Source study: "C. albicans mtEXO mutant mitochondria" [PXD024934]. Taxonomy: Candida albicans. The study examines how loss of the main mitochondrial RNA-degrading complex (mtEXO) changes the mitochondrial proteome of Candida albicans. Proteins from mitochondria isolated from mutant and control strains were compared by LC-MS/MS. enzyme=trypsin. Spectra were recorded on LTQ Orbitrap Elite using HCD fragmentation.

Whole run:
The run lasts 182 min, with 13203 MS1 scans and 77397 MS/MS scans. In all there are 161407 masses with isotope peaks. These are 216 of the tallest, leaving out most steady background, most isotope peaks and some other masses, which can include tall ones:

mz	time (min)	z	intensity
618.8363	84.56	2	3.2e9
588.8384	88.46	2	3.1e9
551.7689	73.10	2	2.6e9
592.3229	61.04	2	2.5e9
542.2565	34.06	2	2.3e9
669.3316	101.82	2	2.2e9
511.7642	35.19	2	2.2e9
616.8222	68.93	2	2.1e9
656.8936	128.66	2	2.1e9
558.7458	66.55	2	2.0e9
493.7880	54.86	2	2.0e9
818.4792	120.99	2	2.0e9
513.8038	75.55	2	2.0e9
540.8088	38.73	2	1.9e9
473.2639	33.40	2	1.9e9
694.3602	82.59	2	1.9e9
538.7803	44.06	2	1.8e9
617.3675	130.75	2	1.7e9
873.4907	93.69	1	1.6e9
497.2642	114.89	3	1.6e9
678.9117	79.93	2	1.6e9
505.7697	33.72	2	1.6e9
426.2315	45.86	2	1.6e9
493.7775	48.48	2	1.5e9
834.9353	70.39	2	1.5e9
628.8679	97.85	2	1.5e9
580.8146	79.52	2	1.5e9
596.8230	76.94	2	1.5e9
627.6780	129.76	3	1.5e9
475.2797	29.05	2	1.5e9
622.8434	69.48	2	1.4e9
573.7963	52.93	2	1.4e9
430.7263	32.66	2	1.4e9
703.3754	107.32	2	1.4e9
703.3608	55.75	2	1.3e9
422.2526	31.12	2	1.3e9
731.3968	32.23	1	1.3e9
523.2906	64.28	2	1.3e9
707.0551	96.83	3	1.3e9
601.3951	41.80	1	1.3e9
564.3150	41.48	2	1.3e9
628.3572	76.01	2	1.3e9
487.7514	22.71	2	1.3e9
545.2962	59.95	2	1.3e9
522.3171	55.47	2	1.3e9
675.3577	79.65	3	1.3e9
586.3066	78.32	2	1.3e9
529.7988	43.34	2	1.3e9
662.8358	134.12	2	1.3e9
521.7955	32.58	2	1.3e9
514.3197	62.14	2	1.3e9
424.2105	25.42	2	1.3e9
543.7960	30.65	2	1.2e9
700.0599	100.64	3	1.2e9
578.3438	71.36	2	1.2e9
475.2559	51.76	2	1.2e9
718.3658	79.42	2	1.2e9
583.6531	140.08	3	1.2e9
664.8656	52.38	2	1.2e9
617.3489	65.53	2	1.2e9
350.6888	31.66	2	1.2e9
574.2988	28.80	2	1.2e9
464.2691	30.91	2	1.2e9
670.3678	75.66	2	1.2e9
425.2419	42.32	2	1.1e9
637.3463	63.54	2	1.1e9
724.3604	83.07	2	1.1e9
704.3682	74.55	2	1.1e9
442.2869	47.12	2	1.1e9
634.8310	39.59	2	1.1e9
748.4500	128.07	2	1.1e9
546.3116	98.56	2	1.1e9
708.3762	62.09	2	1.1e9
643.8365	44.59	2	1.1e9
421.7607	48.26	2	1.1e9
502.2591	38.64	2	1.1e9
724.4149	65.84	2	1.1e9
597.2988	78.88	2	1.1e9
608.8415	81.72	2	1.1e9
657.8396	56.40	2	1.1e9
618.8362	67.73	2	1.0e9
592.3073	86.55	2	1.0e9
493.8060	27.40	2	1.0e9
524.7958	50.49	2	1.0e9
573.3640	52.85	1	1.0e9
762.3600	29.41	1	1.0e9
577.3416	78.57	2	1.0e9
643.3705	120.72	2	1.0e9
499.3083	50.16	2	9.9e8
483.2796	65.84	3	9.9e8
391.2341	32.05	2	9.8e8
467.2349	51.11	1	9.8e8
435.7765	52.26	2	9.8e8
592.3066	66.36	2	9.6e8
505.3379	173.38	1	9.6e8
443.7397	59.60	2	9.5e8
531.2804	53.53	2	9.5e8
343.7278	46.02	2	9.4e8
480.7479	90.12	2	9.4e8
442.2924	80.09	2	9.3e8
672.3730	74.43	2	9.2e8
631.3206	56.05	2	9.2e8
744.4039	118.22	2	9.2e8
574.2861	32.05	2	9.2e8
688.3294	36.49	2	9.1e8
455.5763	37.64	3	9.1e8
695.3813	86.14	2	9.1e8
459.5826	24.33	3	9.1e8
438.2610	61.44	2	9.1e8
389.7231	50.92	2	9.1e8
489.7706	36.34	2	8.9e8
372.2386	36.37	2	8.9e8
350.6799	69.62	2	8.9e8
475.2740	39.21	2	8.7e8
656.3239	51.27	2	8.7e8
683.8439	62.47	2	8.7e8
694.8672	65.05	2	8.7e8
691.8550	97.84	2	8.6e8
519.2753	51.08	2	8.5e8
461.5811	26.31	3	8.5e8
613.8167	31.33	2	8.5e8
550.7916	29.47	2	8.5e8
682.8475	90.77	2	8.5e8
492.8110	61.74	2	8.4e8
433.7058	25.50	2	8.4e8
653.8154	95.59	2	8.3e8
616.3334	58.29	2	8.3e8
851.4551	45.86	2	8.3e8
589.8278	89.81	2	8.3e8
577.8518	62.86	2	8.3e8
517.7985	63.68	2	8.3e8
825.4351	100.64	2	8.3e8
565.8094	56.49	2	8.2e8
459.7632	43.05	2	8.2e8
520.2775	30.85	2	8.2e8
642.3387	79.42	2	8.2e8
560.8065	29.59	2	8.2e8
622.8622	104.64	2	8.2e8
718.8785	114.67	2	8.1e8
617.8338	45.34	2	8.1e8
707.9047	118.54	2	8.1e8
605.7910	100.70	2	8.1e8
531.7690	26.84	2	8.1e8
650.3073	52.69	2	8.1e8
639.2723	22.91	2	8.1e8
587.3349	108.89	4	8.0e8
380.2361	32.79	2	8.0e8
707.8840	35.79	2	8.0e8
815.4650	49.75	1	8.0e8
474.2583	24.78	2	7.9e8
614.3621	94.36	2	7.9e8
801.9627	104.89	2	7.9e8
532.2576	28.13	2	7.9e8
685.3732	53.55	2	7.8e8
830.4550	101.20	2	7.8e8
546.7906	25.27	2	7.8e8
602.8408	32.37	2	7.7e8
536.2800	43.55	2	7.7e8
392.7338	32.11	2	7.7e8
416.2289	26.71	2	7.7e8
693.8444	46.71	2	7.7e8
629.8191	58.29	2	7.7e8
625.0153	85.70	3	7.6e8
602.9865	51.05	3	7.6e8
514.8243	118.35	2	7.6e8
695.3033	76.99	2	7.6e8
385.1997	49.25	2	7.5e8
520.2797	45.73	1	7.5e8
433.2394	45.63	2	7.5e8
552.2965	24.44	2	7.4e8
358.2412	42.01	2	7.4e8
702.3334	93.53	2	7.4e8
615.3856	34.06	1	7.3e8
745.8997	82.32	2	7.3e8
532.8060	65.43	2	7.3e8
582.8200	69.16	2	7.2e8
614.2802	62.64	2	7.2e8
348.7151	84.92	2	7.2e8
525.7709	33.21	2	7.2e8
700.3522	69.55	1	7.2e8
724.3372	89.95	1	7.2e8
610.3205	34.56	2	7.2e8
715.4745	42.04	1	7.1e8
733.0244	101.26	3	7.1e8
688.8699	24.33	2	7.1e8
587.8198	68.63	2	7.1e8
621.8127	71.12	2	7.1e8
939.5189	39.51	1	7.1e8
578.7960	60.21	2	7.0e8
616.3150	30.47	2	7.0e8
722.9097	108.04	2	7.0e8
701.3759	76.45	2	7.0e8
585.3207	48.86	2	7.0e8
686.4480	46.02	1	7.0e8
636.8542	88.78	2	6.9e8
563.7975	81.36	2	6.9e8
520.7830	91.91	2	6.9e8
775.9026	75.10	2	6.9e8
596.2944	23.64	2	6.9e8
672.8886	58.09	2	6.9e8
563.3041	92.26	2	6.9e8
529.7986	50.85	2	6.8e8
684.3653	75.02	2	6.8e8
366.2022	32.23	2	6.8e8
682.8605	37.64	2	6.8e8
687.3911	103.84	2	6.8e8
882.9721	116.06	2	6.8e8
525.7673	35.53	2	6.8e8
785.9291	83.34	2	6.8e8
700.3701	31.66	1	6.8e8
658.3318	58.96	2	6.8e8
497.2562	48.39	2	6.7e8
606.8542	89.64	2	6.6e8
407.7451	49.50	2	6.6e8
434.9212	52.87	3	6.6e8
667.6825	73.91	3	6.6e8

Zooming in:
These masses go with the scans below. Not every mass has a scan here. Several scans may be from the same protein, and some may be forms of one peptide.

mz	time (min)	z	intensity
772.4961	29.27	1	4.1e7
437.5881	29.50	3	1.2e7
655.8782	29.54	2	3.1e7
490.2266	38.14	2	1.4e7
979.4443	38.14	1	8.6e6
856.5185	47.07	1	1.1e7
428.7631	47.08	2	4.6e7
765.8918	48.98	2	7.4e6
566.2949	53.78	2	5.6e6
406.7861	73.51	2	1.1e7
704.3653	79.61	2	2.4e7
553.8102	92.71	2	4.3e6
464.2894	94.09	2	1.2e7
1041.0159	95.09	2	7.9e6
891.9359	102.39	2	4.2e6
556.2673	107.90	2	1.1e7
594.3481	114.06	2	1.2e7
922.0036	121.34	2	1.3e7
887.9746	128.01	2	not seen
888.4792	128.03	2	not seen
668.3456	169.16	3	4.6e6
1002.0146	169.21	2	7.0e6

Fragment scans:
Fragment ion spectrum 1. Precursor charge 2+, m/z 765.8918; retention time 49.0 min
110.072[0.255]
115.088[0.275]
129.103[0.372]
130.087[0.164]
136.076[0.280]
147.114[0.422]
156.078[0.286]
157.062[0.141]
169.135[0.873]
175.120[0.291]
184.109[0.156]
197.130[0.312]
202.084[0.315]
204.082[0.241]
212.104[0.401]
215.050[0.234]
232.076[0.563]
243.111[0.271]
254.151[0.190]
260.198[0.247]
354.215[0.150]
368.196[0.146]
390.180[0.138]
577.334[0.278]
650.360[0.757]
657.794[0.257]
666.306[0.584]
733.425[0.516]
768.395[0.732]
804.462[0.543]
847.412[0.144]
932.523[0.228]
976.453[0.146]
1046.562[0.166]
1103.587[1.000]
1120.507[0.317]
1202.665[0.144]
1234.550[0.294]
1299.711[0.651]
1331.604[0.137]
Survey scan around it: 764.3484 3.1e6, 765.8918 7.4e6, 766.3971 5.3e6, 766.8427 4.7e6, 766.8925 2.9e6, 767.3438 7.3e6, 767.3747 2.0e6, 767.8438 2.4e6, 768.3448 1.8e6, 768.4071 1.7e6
Peaks accounted for: y1 = 175.120, y5 = 577.334, y7 = 733.425, y8 = 804.462, y9 = 932.523, y10 = 1046.562, y11 = 1103.587, y12 = 1202.665, y13 = 1299.711, y13^2 = 650.360, b2 = 232.076, a2 = 204.082, int PVG = 254.151, int PVGN = 368.196
Best hit: AC(cam)PVGNQAGVTTSLR
Chance of being right: 99%

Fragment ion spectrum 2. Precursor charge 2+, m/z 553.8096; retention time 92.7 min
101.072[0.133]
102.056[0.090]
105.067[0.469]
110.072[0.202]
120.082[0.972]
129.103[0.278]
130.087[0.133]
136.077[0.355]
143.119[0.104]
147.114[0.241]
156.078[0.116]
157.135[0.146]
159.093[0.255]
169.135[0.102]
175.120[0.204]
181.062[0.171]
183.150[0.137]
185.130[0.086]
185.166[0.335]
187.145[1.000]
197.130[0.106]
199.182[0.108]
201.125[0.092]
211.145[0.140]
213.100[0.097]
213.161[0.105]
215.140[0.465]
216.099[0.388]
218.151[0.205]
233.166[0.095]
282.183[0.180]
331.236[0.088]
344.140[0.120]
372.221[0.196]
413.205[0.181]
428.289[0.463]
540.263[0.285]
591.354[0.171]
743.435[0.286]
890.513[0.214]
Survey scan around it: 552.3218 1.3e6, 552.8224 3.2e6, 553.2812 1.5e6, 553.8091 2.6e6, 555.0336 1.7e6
Peaks accounted for: y1 = 147.114, y2 = 218.151, y3 = 331.236, y4 = 428.289, y5 = 591.354, y7 = 890.513, b2 = 216.099, y1-H2O = 129.103, y1-NH3 = 130.087, y2-NH3 = 201.125, int PLA = 282.183, immonium Q = 101.072, immonium Y = 136.077, immonium W = 159.093
Best hit: SQWLYPLAK with an M+1 precursor
Chance of being right: 99%

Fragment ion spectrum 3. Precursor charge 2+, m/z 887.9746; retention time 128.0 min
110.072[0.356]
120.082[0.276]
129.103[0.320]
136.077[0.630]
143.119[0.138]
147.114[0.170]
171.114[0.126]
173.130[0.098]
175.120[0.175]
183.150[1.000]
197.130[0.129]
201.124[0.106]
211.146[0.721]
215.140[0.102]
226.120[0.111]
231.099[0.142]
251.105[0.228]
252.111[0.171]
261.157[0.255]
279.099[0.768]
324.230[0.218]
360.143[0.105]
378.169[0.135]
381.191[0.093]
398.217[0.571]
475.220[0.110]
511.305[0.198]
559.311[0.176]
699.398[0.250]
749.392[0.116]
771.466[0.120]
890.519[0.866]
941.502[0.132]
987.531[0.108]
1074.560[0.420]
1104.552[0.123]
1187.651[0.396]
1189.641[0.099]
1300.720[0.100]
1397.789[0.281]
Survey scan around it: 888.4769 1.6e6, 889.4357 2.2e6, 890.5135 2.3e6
Peaks accounted for: y1 = 147.114, y2 = 261.157, y3 = 398.217, y4 = 511.305, y8 = 987.531, y9 = 1074.560, y10 = 1187.651, y12 = 1397.789, y12^2 = 699.398, b2 = 279.099, b3 = 378.169, b4 = 475.220, y1-H2O = 129.103, y3-NH3 = 381.191, a2 = 251.105, int LS-CO = 173.130, int PI-CO = 183.150, int VP = 197.130, int LS = 201.124, int PI = 211.146, int HN = 252.111, int PIL = 324.230, immonium H = 110.072, immonium F = 120.082, immonium Y = 136.077
Best hit: YDVPILSTDFLIHNK
Chance of being right: 99%

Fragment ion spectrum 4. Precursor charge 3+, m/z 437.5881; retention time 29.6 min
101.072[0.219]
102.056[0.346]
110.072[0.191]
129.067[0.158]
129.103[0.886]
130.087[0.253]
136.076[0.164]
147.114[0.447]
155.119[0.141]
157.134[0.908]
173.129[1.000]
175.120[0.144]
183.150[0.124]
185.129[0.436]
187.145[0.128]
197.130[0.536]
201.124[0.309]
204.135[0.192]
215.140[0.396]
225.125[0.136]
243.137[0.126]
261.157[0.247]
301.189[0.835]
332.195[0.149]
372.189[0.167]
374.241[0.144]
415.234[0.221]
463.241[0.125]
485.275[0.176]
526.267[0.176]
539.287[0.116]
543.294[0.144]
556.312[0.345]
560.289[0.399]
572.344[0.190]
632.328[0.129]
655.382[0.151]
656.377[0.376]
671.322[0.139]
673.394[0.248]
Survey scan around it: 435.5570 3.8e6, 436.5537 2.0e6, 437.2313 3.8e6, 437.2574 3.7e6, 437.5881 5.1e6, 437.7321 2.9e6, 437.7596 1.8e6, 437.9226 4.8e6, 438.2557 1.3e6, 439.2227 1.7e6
Peaks accounted for: y1 = 147.114, y2 = 204.135, y3 = 301.189, y4 = 415.234, y5 = 543.294, y6 = 656.377, b4 = 485.275, b5 = 556.312, b6 = 655.382, y1-H2O = 129.103, y1-NH3 = 130.087, y5-NH3 = 526.267, b5-NH3 = 539.287, immonium Q = 101.072, immonium E = 102.056
Best hit: KVEQAVLQNPGK
Chance of being right: 99%

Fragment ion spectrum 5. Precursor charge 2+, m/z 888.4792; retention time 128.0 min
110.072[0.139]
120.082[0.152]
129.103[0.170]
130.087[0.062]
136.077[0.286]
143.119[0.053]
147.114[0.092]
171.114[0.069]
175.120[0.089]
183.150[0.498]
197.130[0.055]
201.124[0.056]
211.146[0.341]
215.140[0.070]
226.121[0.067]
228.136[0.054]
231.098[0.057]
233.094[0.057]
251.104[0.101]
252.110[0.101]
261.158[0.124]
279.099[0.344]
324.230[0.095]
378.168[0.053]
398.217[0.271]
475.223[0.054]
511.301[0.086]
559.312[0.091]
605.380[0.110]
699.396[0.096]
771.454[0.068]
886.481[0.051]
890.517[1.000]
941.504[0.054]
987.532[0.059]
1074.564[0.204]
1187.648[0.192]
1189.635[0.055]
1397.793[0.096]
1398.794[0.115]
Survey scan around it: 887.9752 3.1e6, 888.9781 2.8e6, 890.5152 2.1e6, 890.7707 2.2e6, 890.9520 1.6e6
Peaks accounted for: y1 = 147.114, y2 = 261.158, y3 = 398.217, y4 = 511.301, y6 = 771.454, y7 = 886.481, y8 = 987.532, y9 = 1074.564, y10 = 1187.648, y12 = 1397.793, y12^2 = 699.396, b2 = 279.099, b3 = 378.168, b4 = 475.223, y1-H2O = 129.103, y1-NH3 = 130.087, a2 = 251.104, int PI-CO = 183.150, int VP = 197.130, int LS = 201.124, int PI = 211.146, int HN = 252.110, int PIL = 324.230, immonium H = 110.072, immonium F = 120.082, immonium Y = 136.077, y12 M+1 = 1398.794
Best hit: YDVPILSTDFLIHNK with an M+1 precursor
Chance of being right: 99%

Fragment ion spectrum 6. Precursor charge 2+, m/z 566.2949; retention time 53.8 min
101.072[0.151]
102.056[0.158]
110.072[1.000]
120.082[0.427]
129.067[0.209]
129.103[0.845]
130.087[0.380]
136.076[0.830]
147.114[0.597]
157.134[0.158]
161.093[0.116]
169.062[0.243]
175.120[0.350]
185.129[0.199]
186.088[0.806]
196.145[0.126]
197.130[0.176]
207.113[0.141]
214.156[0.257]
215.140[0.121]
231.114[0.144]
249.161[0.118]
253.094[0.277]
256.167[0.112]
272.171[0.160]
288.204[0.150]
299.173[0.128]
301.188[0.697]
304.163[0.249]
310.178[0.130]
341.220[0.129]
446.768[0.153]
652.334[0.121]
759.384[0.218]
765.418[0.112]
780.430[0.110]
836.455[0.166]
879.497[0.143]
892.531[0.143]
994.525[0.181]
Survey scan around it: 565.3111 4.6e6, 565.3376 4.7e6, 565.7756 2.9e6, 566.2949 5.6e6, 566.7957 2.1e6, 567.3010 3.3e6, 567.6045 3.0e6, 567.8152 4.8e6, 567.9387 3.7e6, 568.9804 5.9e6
Peaks accounted for: y1 = 175.120, y2 = 288.204, y6 = 780.430, y7 = 879.497, y8 = 994.525, b2 = 253.094, immonium E = 102.056, immonium H = 110.072, immonium Y = 136.076
Best hit: HDVSIYEIR
Chance of being right: 85%

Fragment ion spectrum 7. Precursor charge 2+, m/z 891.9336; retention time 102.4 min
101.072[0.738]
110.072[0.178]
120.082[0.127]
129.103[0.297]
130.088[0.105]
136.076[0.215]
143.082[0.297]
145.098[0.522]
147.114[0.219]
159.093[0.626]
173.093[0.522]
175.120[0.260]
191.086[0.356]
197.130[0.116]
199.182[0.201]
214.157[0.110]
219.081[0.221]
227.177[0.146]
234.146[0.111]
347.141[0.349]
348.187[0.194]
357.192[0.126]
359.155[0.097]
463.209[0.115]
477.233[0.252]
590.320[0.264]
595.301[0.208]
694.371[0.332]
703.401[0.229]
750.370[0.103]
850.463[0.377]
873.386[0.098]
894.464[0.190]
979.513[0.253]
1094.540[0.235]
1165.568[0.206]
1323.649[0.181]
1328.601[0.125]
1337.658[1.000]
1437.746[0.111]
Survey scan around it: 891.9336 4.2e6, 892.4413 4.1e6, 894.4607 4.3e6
Peaks accounted for: y1 = 147.114, y2 = 234.146, y3 = 348.187, y4 = 477.233, y5 = 590.320, y6 = 703.401, y11 = 1323.649, b2 = 219.081, b3 = 347.141, y1-H2O = 129.103, y1-NH3 = 130.088, a2 = 191.086, immonium Q = 101.072, immonium Y = 136.076
Best hit: SMQIDNDYILLENSK
Chance of being right: 99%

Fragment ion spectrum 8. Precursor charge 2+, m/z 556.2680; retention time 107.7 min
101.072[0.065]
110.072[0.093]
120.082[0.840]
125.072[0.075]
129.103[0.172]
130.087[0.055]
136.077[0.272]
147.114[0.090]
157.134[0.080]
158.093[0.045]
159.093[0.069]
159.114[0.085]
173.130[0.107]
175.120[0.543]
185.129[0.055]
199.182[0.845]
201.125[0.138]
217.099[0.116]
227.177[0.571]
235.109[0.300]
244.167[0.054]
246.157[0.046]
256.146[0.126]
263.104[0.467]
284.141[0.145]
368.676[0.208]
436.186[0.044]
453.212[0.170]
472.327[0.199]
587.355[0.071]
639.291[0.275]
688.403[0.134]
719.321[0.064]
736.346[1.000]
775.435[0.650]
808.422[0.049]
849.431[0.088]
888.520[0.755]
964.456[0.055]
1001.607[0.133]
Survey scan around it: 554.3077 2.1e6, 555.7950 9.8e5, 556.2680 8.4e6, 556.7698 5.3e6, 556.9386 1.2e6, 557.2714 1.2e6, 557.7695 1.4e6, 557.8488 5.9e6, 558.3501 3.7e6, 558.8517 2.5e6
Peaks accounted for: y1 = 175.120, y3 = 453.212, y4 = 639.291, y5 = 736.346, y5^2 = 368.676, y6 = 849.431, y7 = 964.456, b2 = 263.104, y1-NH3 = 158.093, y3-NH3 = 436.186, y5-NH3 = 719.321, a2 = 235.109, int PW-CO = 256.146, int PW = 284.141, immonium F = 120.082, immonium Y = 136.077, immonium W = 159.093
Best hit: FDIPWYDR
Chance of being right: 99%

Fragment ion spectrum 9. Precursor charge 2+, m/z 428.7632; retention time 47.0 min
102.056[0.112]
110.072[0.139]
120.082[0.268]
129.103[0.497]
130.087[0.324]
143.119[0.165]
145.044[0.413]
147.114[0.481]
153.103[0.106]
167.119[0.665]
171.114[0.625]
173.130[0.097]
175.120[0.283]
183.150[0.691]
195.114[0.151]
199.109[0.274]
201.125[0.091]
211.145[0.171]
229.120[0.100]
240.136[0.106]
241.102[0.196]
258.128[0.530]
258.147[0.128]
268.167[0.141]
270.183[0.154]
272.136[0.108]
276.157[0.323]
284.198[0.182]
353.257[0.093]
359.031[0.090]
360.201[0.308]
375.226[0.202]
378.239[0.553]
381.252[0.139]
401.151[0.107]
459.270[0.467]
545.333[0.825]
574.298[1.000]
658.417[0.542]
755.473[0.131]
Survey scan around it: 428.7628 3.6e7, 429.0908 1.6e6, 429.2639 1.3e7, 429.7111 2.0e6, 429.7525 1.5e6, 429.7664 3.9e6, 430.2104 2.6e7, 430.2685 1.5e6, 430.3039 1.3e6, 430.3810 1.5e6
Peaks accounted for: y1 = 147.114, y2 = 276.157, y3 = 375.226, y5 = 545.333, y6 = 658.417, y7 = 755.473, y7^2 = 378.239, b2 = 199.109, y1-H2O = 129.103, y1-NH3 = 130.087, y2-H2O = 258.147, a2 = 171.114, a3 = 284.198, int PIG = 268.167, int GLV = 270.183, int PIGL = 381.252, immonium E = 102.056
Best hit: TPIGLVEK
Chance of being right: 99%

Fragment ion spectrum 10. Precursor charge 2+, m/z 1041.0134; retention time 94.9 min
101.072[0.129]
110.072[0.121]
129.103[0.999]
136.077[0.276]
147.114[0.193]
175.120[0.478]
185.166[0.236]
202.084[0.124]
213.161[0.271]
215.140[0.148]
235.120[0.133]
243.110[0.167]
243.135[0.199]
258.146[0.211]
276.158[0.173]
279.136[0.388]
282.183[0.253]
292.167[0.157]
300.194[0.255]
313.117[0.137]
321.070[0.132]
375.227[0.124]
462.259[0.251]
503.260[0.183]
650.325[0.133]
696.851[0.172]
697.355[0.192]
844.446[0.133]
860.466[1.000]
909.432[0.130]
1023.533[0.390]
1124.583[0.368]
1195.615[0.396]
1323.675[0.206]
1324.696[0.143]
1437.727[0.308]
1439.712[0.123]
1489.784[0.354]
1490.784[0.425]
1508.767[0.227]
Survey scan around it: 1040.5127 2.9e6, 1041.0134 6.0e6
Peaks accounted for: y1 = 175.120, y4 = 503.260, y5 = 650.325, y7 = 860.466, y8 = 1023.533, y9 = 1124.583, y10 = 1195.615, y11 = 1323.675, y12 = 1437.727, y13 = 1508.767, b2 = 243.135, a2 = 215.140, int SN = 202.084, int NQ = 243.110, immonium Q = 101.072, immonium Y = 136.077
Best hit: IESNQANQATYPLFNVDR with an M+1 precursor
Chance of being right: 95%

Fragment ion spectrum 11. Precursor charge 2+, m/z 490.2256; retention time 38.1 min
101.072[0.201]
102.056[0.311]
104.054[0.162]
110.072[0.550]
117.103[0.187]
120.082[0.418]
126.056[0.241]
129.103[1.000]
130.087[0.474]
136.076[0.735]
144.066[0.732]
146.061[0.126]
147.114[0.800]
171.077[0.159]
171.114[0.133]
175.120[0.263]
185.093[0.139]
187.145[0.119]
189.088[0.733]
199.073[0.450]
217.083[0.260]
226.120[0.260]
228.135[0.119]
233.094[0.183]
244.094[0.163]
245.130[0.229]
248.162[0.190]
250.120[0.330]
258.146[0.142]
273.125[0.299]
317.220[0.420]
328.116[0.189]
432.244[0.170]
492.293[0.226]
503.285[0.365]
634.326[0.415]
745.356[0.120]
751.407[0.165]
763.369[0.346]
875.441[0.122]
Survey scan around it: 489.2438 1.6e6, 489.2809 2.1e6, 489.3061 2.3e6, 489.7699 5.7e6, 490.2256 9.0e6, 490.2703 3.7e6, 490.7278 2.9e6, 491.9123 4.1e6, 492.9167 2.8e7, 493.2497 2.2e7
Peaks accounted for: y1 = 147.114, y3 = 317.220, y4 = 432.244, y5 = 503.285, y6 = 634.326, y7 = 763.369, b2 = 217.083, y1-H2O = 129.103, y1-NH3 = 130.087, y7-H2O = 745.356, b2-H2O = 199.073, b3-H2O = 328.116, a2 = 189.088, int ADG = 244.094, immonium E = 102.056, immonium M = 104.054
Best hit: DTEMADGLK
Chance of being right: 99%

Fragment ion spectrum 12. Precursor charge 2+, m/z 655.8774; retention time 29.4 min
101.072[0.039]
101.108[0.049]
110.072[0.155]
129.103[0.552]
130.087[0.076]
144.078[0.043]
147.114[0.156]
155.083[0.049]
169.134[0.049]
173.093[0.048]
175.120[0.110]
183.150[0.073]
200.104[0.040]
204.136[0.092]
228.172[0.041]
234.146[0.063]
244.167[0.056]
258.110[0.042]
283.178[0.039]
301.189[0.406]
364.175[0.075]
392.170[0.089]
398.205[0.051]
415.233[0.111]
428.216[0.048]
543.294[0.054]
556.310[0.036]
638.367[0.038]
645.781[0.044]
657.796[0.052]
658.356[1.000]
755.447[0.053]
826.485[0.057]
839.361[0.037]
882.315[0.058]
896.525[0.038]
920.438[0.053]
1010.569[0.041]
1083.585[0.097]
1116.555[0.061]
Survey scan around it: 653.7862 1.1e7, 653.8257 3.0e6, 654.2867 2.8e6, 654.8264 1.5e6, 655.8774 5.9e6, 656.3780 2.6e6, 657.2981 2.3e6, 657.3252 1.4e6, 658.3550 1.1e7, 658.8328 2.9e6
The same neutral mass as scan 4, in a different charge state and at about the same time. The peaks in common include scan 4's b5, y1, y2, y3, y4 and y5.
Peaks accounted for: y1 = 147.114, y2 = 204.136, y3 = 301.189, y4 = 415.233, y5 = 543.294, y7 = 755.447, y8 = 826.485, y10 = 1083.585, b2 = 228.172, b5 = 556.310, b8 = 896.525, b9 = 1010.569, y1-H2O = 129.103, y1-NH3 = 130.087, y3-H2O = 283.178, y4-NH3 = 398.205, a1 = 101.108, int VEQA = 428.216, immonium Q = 101.072
Best hit: KVEQAVLQNPGK
Chance of being right: 99%

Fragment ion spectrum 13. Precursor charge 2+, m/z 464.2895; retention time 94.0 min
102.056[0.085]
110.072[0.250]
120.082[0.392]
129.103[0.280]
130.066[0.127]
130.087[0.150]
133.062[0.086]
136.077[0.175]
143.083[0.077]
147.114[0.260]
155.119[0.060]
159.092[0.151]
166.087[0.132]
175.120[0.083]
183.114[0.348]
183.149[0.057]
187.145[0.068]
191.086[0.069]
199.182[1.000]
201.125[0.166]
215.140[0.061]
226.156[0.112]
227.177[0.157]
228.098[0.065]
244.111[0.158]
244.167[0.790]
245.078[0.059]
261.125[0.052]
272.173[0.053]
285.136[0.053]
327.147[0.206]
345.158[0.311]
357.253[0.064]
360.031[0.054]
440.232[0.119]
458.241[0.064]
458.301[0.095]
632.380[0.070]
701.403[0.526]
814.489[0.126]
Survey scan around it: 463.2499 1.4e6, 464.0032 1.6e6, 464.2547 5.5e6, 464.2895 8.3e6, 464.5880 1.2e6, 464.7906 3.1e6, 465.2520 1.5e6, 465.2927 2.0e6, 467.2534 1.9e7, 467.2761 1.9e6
Peaks accounted for: y1 = 147.114, y2 = 244.167, y3 = 357.253, y4 = 458.301, y6 = 701.403, y7 = 814.489, b2 = 227.177, y1-H2O = 129.103, y1-NH3 = 130.087, y2-H2O = 226.156, a2 = 199.182, int TL-CO = 187.145, int TL = 215.140, int GW = 244.111, int GWT-H2O = 327.147, int GWT = 345.158, int IGWT = 458.241, immonium W = 159.092
Best hit: IIGWTLPK
Chance of being right: 99%

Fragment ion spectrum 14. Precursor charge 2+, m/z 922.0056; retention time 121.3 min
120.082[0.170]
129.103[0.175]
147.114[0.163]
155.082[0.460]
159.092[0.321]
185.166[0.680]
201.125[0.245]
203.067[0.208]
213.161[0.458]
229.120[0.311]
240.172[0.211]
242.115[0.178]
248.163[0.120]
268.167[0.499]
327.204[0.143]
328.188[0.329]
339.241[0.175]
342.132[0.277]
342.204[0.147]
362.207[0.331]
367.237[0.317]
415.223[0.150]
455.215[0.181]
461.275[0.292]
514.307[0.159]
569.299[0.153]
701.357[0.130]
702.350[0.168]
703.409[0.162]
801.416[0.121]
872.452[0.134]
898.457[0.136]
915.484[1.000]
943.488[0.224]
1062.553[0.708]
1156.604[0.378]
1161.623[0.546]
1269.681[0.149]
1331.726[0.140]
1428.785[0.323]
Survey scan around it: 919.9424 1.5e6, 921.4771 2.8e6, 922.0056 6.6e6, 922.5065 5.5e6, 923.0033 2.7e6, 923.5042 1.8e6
Peaks accounted for: y1 = 147.114, y2 = 248.163, y3 = 362.207, y4 = 461.275, y6 = 703.409, y8 = 915.484, y9 = 1062.553, y10 = 1161.623, y12 = 1331.726, y13 = 1428.785, b2 = 213.161, b3 = 328.188, b4 = 415.223, b6 = 569.299, y1-H2O = 129.103, y7-NH3 = 801.416, y8-NH3 = 898.457, a2 = 185.166, int PG = 155.082, int LD-CO = 201.125, int DS = 203.067, int LD = 229.120, int SPG = 242.115, int PGI = 268.167, int IVN = 327.204, int PDE = 342.132, int EIV = 342.204, int PGIV = 367.237, int PDEI = 455.215, int PGIVF = 514.307, immonium F = 120.082
Best hit: VLDSPGIVFPDEIVNTK
Chance of being right: 99%

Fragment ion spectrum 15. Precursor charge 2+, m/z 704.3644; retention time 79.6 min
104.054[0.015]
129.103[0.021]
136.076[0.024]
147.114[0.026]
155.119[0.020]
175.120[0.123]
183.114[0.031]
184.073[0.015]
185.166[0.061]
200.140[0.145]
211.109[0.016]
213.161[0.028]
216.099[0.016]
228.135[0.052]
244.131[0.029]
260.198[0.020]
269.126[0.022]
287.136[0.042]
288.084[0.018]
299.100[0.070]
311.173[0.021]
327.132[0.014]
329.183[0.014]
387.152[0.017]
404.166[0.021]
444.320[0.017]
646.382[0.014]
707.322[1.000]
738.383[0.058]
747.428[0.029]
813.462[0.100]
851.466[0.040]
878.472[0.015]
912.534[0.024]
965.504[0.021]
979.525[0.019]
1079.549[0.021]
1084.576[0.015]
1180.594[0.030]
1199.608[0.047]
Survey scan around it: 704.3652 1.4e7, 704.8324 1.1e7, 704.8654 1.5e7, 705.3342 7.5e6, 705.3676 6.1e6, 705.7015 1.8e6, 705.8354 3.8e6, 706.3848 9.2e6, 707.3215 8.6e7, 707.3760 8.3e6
Peaks accounted for: y1 = 147.114, y2 = 260.198, y4 = 444.320, y6 = 646.382, y7 = 747.428, y8 = 878.472, y9 = 965.504, y10 = 1079.549, y11 = 1180.594, b2 = 228.135, b3 = 329.183, y1-H2O = 129.103, b2-NH3 = 211.109, b3-H2O = 311.173, a2 = 200.140, immonium M = 104.054
Best hit: NLTNSMTSDALLK
Chance of being right: 99%

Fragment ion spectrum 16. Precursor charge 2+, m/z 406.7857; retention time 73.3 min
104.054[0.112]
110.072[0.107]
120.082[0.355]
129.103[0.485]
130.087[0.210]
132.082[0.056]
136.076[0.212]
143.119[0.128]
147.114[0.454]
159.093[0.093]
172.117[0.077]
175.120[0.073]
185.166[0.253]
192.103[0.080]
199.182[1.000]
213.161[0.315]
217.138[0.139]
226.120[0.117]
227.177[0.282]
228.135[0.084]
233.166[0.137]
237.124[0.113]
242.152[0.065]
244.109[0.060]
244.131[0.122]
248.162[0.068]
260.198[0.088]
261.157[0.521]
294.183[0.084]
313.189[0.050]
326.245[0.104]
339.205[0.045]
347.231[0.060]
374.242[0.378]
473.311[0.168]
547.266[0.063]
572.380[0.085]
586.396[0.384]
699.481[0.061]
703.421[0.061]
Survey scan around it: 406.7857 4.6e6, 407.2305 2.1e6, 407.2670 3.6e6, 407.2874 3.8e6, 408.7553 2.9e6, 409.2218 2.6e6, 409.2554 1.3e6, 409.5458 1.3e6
Peaks accounted for: y1 = 147.114, y2 = 261.157, y3 = 374.242, y4 = 473.311, y5 = 586.396, y6 = 699.481, b2 = 227.177, y1-H2O = 129.103, y1-NH3 = 130.087, y2-NH3 = 244.131, a2 = 199.182, int LV-CO = 185.166, int LV = 213.161, int LN = 228.135, int ILV = 326.245
Best hit: LILVLNK
Chance of being right: 99%

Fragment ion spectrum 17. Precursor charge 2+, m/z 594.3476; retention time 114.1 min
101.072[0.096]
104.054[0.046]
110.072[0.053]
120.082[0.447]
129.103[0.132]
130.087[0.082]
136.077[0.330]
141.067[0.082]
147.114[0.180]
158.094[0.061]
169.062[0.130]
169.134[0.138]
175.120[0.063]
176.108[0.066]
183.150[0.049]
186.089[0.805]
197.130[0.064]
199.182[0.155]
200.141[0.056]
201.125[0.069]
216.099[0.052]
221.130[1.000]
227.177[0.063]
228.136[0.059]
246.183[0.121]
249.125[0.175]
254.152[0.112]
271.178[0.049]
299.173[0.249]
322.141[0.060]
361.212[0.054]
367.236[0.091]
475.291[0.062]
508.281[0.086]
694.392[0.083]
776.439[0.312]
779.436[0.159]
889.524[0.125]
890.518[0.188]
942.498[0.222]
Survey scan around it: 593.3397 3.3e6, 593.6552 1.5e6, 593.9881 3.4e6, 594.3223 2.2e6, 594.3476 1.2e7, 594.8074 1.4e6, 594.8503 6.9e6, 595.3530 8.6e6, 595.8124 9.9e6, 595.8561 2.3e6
Peaks accounted for: y1 = 147.114, y4 = 475.291, y7 = 776.439, y8 = 889.524, b2 = 186.089, b3 = 299.173, y1-H2O = 129.103, y1-NH3 = 130.087, b2-NH3 = 169.062, a2 = 158.094, a3 = 271.178, immonium M = 104.054
Best hit: ANLIGMINTIK
Chance of being right: 99%

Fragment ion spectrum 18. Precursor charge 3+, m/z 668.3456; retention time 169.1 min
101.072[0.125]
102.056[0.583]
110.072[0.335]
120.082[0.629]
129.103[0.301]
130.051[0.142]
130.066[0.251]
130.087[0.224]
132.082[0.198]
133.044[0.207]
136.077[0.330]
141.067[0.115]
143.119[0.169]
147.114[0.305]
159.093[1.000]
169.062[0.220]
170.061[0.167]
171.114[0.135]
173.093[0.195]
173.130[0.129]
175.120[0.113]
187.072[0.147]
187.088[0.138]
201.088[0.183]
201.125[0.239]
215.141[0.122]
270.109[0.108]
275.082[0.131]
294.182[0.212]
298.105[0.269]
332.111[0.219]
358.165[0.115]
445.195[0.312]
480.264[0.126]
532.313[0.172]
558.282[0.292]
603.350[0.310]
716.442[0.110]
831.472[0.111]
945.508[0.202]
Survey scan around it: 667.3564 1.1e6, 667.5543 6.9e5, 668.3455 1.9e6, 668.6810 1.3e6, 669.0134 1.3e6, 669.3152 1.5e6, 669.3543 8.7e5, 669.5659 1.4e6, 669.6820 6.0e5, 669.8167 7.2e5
Peaks accounted for: y1 = 147.114, y5 = 532.313, y6 = 603.350, y7 = 716.442, y8 = 831.472, y9 = 945.508, b2 = 201.125, b4 = 445.195, b5 = 558.282, y1-H2O = 129.103, y1-NH3 = 130.087, a2 = 173.130, int SDE = 332.111, int DEL = 358.165, immonium E = 102.056, immonium C(cam) = 133.044
Best hit: ISDELINC(cam)LNDLASNLAK
Chance of being right: 99%

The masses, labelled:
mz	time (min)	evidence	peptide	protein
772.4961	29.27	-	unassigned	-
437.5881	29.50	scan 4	KVEQAVLQNPGK	RNA-binding GTPase (A0A1D8PMJ1)
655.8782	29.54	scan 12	KVEQAVLQNPGK	RNA-binding GTPase (A0A1D8PMJ1)
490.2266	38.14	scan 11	DTEMADGLK	RNA-binding GTPase (A0A1D8PMJ1)
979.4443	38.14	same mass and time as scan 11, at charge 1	DTEMADGLK	RNA-binding GTPase (A0A1D8PMJ1)
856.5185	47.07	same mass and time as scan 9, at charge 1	TPIGLVEK	NUE2
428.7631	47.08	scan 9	TPIGLVEK	NUE2
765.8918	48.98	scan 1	AC(cam)PVGNQAGVTTSLR	RNA-binding GTPase (A0A1D8PMJ1)
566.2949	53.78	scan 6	HDVSIYEIR	NUE2
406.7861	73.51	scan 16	LILVLNK	RNA-binding GTPase (A0A1D8PMJ1)
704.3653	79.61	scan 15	NLTNSMTSDALLK	RNA-binding GTPase (A0A1D8PMJ1)
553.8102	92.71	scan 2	SQWLYPLAK with an M+1 precursor	NUE2
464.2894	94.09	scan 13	IIGWTLPK	RNA-binding GTPase (A0A1D8PMJ1)
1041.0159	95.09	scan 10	IESNQANQATYPLFNVDR with an M+1 precursor	NUE2
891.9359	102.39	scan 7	SMQIDNDYILLENSK	NUE2
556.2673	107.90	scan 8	FDIPWYDR	NUE2
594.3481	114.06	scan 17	ANLIGMINTIK	NUE2
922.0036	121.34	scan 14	VLDSPGIVFPDEIVNTK	RNA-binding GTPase (A0A1D8PMJ1)
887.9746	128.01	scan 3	YDVPILSTDFLIHNK	NUE2
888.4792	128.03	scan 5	YDVPILSTDFLIHNK with an M+1 precursor	NUE2
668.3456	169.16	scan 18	ISDELINC(cam)LNDLASNLAK	NUE2
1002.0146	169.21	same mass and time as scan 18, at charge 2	ISDELINC(cam)LNDLASNLAK	NUE2

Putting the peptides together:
- Scans 1, 4, 11, 12, 13, 14, 15 and 16: 7 peptides of RNA-binding GTPase (CAALFM_C406210CA, A0A1D8PMJ1). These scans cover residues 205-216, 218-224, 264-276, 320-334, 344-360, 399-407 and 462-469 of its 526 residues.
- Scans 2, 3, 5, 6, 7, 8, 9, 10, 17 and 18: 9 peptides of Uncharacterized protein (NUE2, A0A1D8PD60). These scans cover residues 162-176, 262-294, 332-360, 429-437, 440-447, 460-467 and 494-502 of its 502 residues.